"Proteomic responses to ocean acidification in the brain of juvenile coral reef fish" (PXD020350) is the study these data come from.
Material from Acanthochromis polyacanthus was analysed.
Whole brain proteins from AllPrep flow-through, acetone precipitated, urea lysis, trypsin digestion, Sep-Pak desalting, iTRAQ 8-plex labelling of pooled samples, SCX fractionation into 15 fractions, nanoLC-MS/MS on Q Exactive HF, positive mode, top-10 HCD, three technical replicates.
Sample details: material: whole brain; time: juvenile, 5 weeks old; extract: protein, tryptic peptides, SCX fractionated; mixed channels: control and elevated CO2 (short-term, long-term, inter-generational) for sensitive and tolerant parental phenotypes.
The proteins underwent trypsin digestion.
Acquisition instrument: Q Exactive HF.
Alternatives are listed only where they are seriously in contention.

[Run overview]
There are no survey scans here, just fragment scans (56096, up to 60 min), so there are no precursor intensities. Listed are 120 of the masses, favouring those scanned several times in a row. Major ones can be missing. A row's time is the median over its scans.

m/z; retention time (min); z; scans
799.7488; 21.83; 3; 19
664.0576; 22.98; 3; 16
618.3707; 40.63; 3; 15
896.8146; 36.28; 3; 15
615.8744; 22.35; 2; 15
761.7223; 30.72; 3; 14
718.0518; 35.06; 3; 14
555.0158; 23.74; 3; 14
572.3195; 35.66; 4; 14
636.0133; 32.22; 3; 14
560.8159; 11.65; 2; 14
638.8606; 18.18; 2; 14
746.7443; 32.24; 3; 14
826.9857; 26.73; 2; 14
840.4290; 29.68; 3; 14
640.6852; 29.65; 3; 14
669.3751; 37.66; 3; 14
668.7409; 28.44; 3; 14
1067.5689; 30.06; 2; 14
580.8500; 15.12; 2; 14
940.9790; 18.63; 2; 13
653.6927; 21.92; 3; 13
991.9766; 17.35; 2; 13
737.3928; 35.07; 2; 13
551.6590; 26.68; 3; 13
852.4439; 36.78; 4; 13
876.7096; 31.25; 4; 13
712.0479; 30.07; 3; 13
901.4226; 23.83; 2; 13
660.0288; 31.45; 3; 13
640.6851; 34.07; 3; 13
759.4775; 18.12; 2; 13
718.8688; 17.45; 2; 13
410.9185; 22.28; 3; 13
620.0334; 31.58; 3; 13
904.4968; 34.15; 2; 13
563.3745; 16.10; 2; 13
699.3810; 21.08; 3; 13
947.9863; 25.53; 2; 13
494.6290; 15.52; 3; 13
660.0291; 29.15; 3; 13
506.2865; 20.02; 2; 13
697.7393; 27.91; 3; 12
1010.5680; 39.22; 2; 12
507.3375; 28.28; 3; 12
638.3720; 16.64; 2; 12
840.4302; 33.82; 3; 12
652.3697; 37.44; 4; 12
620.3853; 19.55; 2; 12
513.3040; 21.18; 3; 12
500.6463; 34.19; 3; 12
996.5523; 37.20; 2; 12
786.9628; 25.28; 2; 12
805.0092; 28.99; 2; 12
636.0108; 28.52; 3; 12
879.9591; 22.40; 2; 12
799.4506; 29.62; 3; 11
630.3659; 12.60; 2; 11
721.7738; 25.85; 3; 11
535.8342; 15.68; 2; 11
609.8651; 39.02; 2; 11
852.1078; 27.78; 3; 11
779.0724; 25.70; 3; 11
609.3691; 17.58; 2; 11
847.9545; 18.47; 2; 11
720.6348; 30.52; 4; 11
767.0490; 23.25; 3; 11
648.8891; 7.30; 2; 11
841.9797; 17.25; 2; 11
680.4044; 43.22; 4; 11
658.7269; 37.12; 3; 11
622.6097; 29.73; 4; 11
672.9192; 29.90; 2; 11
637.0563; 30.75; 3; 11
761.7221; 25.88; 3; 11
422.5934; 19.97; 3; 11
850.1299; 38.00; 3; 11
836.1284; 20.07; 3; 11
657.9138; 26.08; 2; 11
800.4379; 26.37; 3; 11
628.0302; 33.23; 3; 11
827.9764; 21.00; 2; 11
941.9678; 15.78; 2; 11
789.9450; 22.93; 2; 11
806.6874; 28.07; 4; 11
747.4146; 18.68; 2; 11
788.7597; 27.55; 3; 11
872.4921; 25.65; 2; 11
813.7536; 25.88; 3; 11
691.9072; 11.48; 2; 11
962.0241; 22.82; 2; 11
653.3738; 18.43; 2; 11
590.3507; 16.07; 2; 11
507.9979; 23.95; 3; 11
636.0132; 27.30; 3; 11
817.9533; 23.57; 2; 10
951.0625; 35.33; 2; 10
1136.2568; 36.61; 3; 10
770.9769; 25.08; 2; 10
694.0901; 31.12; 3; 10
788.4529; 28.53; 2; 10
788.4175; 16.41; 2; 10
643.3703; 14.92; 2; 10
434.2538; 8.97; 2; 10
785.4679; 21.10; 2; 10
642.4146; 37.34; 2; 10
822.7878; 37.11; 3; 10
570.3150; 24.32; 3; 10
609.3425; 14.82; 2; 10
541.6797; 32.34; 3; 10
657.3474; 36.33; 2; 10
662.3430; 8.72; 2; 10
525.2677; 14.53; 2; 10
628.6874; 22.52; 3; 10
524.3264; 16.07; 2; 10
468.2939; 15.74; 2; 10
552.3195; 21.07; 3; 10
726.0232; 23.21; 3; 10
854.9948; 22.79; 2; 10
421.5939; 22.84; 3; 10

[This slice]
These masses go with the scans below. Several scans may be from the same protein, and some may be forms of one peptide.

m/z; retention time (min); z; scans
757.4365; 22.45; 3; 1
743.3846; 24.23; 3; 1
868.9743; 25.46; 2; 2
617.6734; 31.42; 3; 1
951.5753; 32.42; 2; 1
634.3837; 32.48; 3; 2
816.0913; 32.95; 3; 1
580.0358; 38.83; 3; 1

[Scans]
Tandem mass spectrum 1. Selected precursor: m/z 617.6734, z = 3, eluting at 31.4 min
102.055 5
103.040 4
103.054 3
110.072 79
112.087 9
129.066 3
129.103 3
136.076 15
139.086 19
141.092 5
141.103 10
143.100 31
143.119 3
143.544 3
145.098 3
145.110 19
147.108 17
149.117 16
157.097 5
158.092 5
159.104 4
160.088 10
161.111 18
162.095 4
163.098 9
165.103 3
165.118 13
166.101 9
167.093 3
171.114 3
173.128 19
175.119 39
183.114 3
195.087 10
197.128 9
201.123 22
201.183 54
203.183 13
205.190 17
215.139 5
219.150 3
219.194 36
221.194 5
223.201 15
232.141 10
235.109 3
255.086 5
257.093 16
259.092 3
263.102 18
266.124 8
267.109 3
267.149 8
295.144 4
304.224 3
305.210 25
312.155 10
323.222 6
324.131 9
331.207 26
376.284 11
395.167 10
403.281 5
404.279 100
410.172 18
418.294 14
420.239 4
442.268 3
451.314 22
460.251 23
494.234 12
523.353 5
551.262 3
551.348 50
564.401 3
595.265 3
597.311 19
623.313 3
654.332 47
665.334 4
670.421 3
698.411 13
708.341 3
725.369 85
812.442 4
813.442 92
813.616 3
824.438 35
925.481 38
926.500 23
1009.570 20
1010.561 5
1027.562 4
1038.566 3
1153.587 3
Best match: (itraq8)-VFFDITVAGHEVGR [0.99]
Fragment matches:
mz,ion
102.055,immonium E
110.072,immonium H
112.087,immonium R-NH3
129.066,internal-AG
129.103,internal-VG-CO
143.119,internal-VA-CO
157.097,internal-VG
158.092,y1-NH3
167.093,internal-GH-CO
171.114,internal-VA
173.128,internal-TV-CO
175.119,y1
183.114,internal-TV-H2O
195.087,internal-GH
197.128,internal-IT-H2O
201.123,internal-TV
215.139,internal-IT
232.141,y2
235.109,internal-FD-CO
263.102,internal-FD
266.124,internal-AGH
267.109,internal-HE
267.149,internal-FF-CO
295.144,internal-FF
305.210,cleaved tag
324.131,internal-GHE
331.207,y3
376.284,a1
395.167,internal-AGHE
404.279,b1
410.172,internal-FFD
460.251,y4
523.353,a2
551.348,b2
597.311,y5
654.332,y6
670.421,a3
698.411,b3
708.341,y7-NH3
725.369,y7
813.442,b4
824.438,y8
925.481,y9
1009.570,b6-H2O
1027.562,b6
1038.566,y10
1153.587,y11

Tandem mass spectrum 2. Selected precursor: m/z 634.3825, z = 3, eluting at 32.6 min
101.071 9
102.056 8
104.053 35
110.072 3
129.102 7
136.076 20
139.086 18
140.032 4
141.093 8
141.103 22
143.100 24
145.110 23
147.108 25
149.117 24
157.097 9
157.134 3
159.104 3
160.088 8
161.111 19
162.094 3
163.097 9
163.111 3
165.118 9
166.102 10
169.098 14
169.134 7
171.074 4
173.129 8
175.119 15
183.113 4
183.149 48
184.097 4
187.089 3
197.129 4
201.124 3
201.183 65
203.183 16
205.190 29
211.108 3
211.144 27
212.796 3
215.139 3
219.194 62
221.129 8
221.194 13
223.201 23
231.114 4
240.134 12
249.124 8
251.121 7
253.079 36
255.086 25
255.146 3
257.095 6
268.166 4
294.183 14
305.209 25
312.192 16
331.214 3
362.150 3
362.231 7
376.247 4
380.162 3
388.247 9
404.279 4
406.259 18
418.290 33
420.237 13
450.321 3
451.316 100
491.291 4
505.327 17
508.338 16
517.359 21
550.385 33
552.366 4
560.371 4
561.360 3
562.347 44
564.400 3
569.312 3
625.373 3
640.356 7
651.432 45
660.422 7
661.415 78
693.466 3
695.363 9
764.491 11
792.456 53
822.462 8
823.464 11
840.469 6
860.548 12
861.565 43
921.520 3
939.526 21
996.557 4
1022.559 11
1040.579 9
Best match: (itraq8)-TVGVMFTPLTVK(itraq8) [0.99]
Fragment matches:
mz,ion
104.053,immonium M
294.183,internal-TPL-H2O
305.209,cleaved tag
312.192,internal-TPL
362.150,internal-MFT-H2O
380.162,internal-MFT
406.259,b1
451.316,y1
505.327,b2
550.385,y2
562.347,b3
651.432,y3
661.415,b4
792.456,b5
861.565,y5
921.520,b6-H2O
939.526,b6
1022.559,b7-H2O
1040.579,b7

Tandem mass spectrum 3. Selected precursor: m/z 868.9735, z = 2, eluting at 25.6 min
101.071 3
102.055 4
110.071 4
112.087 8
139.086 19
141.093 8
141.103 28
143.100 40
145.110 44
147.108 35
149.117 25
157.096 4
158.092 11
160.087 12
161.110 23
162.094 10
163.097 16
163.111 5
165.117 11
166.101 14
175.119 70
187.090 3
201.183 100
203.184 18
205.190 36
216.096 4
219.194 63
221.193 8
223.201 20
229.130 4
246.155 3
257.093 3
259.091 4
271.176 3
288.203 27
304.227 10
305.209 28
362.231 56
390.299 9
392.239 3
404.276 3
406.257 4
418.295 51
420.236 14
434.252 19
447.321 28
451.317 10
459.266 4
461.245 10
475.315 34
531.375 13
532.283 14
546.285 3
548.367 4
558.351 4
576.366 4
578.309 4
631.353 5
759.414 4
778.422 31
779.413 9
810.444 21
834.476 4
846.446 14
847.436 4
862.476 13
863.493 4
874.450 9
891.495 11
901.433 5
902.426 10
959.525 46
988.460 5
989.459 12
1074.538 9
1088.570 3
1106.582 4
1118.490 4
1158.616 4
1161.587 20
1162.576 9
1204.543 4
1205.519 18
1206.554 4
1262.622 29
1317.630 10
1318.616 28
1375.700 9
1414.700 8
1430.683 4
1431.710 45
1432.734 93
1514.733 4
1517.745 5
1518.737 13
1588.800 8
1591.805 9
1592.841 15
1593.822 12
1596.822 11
Best match: (itraq8)-GLTSDLSQVAGSAAR [0.99]
Fragment matches:
mz,ion
101.071,immonium Q
112.087,immonium R-NH3
158.092,y1-NH3
175.119,y1
216.096,internal-AGS
229.130,y2-NH3
246.155,y2
305.209,cleaved tag
362.231,b1
447.321,a2
461.245,y5
475.315,b2
532.283,y6
548.367,a3
558.351,b3-H2O
576.366,b3
631.353,y7
759.414,y8
778.422,b5
846.446,y9
891.495,b6
959.525,y10
1074.538,y11
1088.570,b8-H2O
1106.582,b8
1161.587,y12
1262.622,y13
1375.700,y14

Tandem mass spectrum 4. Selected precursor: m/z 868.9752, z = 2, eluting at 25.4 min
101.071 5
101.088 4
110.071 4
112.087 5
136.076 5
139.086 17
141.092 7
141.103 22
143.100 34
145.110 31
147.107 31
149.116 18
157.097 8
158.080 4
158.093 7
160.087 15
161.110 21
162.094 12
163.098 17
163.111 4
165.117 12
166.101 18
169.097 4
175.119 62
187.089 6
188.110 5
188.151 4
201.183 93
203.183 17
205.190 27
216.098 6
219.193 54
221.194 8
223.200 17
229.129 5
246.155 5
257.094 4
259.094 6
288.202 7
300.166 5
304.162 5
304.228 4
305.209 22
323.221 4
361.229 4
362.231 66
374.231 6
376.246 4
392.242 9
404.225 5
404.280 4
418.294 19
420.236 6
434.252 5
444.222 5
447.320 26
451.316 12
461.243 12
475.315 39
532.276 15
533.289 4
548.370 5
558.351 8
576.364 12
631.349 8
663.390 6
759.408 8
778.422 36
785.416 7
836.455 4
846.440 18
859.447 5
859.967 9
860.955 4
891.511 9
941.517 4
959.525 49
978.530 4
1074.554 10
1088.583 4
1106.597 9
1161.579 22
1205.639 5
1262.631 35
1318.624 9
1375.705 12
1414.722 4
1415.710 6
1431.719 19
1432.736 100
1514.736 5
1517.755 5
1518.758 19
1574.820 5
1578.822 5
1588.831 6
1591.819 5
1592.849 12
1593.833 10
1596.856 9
Same precursor as scan 3 and at about the same time. The peaks in common include scan 3's y7, y8, y9, y10, y11, y12, y13 and y14.
Best match: (itraq8)-GLTSDLSQVAGSAAR [0.99]
Fragment matches:
mz,ion
101.071,immonium Q
112.087,immonium R-NH3
158.093,y1-NH3
175.119,y1
216.098,internal-AGS
229.129,y2-NH3
246.155,y2
300.166,y3-NH3
305.209,cleaved tag
362.231,b1
404.225,y4
444.222,y5-NH3
447.320,a2
461.243,y5
475.315,b2
532.276,y6
548.370,a3
558.351,b3-H2O
576.364,b3
631.349,y7
663.390,b4
759.408,y8
778.422,b5
846.440,y9
859.967,parent-H2O++
891.511,b6
941.517,y10-H2O
959.525,y10
978.530,b7
1074.554,y11
1088.583,b8-H2O
1106.597,b8
1161.579,y12
1262.631,y13
1375.705,y14

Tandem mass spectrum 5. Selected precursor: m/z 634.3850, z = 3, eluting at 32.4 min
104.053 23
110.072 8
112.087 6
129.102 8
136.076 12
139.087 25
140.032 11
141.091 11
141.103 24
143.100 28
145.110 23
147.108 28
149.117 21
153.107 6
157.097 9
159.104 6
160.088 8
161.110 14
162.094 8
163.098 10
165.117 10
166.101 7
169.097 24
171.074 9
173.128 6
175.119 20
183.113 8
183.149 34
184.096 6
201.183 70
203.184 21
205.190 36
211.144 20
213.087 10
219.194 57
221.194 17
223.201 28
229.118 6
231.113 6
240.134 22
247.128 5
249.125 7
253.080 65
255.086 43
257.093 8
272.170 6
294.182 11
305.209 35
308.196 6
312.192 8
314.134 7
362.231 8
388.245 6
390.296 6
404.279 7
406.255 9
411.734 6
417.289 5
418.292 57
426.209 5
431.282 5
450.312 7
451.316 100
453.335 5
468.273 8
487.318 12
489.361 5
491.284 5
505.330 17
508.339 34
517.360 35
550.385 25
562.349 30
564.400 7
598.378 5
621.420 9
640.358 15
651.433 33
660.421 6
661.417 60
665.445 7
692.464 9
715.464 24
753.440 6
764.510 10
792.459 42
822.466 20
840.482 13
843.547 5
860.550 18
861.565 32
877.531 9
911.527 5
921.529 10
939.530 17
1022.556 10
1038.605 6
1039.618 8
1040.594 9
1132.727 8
Same precursor as scan 2 and at about the same time. Shared peaks include scan 2's b4, b5, b6, b7, y1, y2, y3 and y5.
Best match: (itraq8)-TVGVMFTPLTVK(itraq8) [0.99]
Fragment matches:
mz,ion
104.053,immonium M
294.182,internal-TPL-H2O
305.209,cleaved tag
312.192,internal-TPL
406.255,b1
431.282,y5++
451.316,y1
487.318,b2-H2O
505.330,b2
550.385,y2
562.349,b3
651.433,y3
661.417,b4
764.510,y4
792.459,b5
843.547,y5-H2O
861.565,y5
911.527,a6
921.529,b6-H2O
939.530,b6
1022.556,b7-H2O
1040.594,b7

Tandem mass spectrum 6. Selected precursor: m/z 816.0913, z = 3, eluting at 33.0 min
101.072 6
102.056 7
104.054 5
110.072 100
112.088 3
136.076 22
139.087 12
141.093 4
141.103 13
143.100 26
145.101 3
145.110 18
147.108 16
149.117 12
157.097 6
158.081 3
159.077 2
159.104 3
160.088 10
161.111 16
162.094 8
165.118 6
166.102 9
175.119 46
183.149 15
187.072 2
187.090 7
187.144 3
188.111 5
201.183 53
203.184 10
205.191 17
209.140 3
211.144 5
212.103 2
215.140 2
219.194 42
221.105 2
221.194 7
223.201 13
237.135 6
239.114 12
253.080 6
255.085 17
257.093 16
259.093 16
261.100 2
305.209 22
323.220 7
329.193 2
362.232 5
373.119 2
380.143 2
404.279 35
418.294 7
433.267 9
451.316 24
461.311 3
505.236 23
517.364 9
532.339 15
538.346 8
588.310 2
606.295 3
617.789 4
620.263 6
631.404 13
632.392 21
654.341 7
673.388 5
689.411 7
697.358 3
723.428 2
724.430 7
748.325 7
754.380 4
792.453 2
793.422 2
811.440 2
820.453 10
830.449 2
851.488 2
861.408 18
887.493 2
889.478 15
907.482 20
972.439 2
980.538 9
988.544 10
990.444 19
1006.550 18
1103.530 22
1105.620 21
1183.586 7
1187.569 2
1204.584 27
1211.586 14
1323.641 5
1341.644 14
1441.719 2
Best match: (itraq8)-VLDGMSVVHTIELQDTNDR [0.99]
Fragment matches:
mz,ion
101.072,immonium Q
102.056,immonium E
104.054,immonium M
110.072,immonium H
112.088,immonium R-NH3
175.119,y1
187.144,internal-TI-CO
209.140,internal-VH-CO
215.140,internal-TI
237.135,internal-VH
239.114,internal-HT
404.279,b1
505.236,y4
517.364,b2
620.263,y5
632.392,b3
689.411,b4
748.325,y6
792.453,a5
793.422,b12++
820.453,b5
861.408,y7
889.478,b6-H2O
907.482,b6
972.439,y8-H2O
988.544,b7-H2O
990.444,y8
1006.550,b7
1103.530,y9
1105.620,b8
1187.569,y10-NH3
1204.584,y10
1323.641,y11-H2O
1341.644,y11

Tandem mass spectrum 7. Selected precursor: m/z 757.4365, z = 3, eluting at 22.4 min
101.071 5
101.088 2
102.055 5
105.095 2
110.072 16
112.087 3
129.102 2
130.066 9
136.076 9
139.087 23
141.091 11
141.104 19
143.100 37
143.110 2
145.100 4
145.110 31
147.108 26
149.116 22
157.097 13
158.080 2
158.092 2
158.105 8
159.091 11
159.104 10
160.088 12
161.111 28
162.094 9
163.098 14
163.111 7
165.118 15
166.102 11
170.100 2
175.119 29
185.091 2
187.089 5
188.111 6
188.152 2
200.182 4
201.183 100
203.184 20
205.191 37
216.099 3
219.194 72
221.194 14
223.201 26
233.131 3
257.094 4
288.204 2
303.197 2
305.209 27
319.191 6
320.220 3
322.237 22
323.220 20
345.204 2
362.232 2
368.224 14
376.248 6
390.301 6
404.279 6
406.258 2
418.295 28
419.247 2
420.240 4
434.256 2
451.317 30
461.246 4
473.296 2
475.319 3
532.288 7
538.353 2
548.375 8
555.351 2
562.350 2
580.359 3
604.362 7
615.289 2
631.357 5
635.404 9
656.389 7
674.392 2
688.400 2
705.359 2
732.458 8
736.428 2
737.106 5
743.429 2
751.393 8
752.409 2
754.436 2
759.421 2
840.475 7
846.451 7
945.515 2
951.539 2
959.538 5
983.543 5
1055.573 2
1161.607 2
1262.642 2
Compared with scan 4, this peptide measures about 533.35 Da heavier. Recurring here: scan 4's y1, y5, y6, y7, y8, y9, y10 and y13.
Best match: (itraq8)-TK(itraq8)GLTSDLSQVAGSAAR [0.90]
Fragment matches:
mz,ion
101.071,immonium Q
112.087,immonium R-NH3
158.092,y1-NH3
159.104,y3++
175.119,y1
406.258,b1
461.246,y5
532.288,y6
555.351,b5++
631.357,y7
656.389,b7++
759.421,y8
846.451,y9
959.538,y10
1161.607,y12
1262.642,y13

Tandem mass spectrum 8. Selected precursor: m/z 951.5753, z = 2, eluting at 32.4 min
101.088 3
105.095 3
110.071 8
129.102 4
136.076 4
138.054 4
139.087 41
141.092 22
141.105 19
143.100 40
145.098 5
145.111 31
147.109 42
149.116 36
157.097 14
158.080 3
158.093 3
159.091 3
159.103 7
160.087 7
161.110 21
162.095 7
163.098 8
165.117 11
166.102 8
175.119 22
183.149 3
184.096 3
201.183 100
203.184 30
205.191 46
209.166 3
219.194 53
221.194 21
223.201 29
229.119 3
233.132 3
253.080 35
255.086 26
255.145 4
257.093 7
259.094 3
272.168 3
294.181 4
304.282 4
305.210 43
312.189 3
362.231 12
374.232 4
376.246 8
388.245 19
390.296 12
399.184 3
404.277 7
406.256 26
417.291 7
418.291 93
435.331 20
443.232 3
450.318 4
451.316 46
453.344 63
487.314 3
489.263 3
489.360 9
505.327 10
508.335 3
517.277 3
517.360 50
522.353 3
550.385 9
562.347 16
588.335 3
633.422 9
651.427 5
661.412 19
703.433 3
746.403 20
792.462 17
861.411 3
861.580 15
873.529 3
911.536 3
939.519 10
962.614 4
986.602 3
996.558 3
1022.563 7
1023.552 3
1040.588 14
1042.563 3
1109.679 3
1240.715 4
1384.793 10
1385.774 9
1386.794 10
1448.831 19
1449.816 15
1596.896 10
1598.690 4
Best match: (itraq8)-TVGVMFTPLTVK(itraq8) selected as M+1 [0.90]
Fragment matches:
mz,ion
305.210,cleaved tag
406.256,b1
451.316,y1
487.314,b2-H2O
505.327,b2
550.385,y2
562.347,b3
633.422,y3-H2O
651.427,y3
661.412,b4
792.462,b5
861.580,y5
939.519,b6
962.614,y6
1022.563,b7-H2O
1040.588,b7
1109.679,y7
1240.715,y8

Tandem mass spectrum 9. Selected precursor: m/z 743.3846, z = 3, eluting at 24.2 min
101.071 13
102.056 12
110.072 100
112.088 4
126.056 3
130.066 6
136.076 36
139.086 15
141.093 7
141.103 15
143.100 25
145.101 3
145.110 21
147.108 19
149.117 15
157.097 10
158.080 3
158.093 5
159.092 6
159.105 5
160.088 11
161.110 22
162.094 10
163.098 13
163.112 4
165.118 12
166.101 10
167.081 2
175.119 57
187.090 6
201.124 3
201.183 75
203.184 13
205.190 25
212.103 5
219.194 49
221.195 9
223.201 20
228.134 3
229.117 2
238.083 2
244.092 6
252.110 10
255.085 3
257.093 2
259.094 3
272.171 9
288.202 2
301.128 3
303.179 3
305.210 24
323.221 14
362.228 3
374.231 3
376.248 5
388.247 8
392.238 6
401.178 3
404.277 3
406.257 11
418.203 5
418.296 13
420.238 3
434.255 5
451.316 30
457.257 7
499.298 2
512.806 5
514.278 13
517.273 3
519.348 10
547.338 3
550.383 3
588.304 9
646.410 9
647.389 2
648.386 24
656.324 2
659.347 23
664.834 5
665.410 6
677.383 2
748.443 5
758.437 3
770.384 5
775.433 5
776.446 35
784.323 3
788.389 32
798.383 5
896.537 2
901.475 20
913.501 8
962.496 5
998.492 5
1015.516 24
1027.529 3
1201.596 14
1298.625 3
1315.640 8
Best match: (itraq8)-TLEQHNWNIEAAVQDR [0.99]
Fragment matches:
mz,ion
101.071,immonium Q
102.056,immonium E
110.072,immonium H
112.088,immonium R-NH3
158.093,y1-NH3
159.092,immonium W
175.119,y1
305.210,cleaved tag
401.178,y3-NH3
406.257,b1
418.203,y3
457.257,b5++
514.278,b6++
517.273,y4
519.348,b2
588.304,y5
648.386,b3
659.347,y6
758.437,b4-H2O
770.384,y7-H2O
776.446,b4
788.389,y7
901.475,y8
913.501,b5
998.492,y9-NH3
1015.516,y9
1201.596,y10
1298.625,y11-NH3
1315.640,y11

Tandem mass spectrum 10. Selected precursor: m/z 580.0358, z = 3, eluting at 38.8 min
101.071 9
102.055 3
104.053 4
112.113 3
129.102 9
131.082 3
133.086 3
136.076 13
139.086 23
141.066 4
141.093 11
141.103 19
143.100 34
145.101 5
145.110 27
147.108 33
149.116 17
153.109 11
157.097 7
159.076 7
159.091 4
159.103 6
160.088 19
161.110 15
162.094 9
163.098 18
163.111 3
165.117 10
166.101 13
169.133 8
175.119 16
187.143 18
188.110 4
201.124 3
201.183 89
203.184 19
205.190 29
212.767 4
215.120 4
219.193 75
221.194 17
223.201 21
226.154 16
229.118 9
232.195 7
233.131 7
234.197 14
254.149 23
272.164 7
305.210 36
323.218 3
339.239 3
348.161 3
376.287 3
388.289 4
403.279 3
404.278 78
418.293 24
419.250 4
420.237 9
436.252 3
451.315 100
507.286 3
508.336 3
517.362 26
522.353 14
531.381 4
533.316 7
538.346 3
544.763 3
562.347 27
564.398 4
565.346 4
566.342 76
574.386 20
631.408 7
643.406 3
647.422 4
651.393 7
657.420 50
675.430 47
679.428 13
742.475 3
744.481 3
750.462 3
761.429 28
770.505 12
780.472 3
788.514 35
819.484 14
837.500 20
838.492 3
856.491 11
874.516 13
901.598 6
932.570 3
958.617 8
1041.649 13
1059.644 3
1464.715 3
Best match: (itraq8)-VIGTLLGTIDK(itraq8) [0.99]
Fragment matches:
mz,ion
305.210,cleaved tag
376.287,a1
404.278,b1
419.250,y5++
451.315,y1
517.362,b2
566.342,y2
574.386,b3
657.420,b4-H2O
675.430,b4
679.428,y3
770.505,b5-H2O
780.472,y4
788.514,b5
819.484,y5-H2O
837.500,y5
901.598,b6
932.570,y6-H2O
958.617,b7
1041.649,b8-H2O
Apparently also in the isolation window: (itraq8)-DLLDILVEAK(itraq8), 3+, precursor 579.69. Ions: y2 522.353, y3 651.393, y4 750.462, b4 761.429, b5 874.516

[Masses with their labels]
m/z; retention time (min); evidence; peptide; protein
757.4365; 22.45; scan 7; (itraq8)-TK(itraq8)GLTSDLSQVAGSAAR; EIF3F
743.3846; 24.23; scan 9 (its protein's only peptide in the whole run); (itraq8)-TLEQHNWNIEAAVQDR; FAS-associated factor 2 (A0A3Q1H6I3) (rests on one peptide)
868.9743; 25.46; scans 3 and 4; (itraq8)-GLTSDLSQVAGSAAR; EIF3F
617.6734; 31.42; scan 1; (itraq8)-VFFDITVAGHEVGR; PPIC
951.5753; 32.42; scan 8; (itraq8)-TVGVMFTPLTVK(itraq8) selected as M+1; EIF3F
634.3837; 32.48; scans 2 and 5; (itraq8)-TVGVMFTPLTVK(itraq8); EIF3F
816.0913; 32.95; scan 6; (itraq8)-VLDGMSVVHTIELQDTNDR; PPIC
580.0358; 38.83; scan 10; (itraq8)-VIGTLLGTIDK(itraq8); EIF3F

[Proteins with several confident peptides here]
- Scans 1 and 6: 2 peptides of Peptidyl-prolyl cis-trans isomerase (PPIC, A0A3Q1FZL4). These scans cover residues 78-91 and 204-222 of its 250 residues.
- Scans 2, 3, 4, 5, 7, 8 and 10: 4 peptides of Eukaryotic translation initiation factor 3 subunit F (EIF3F, A0A3Q1G3S2). These scans cover residues 80-90, 191-202 and 226-242 of its 321 residues.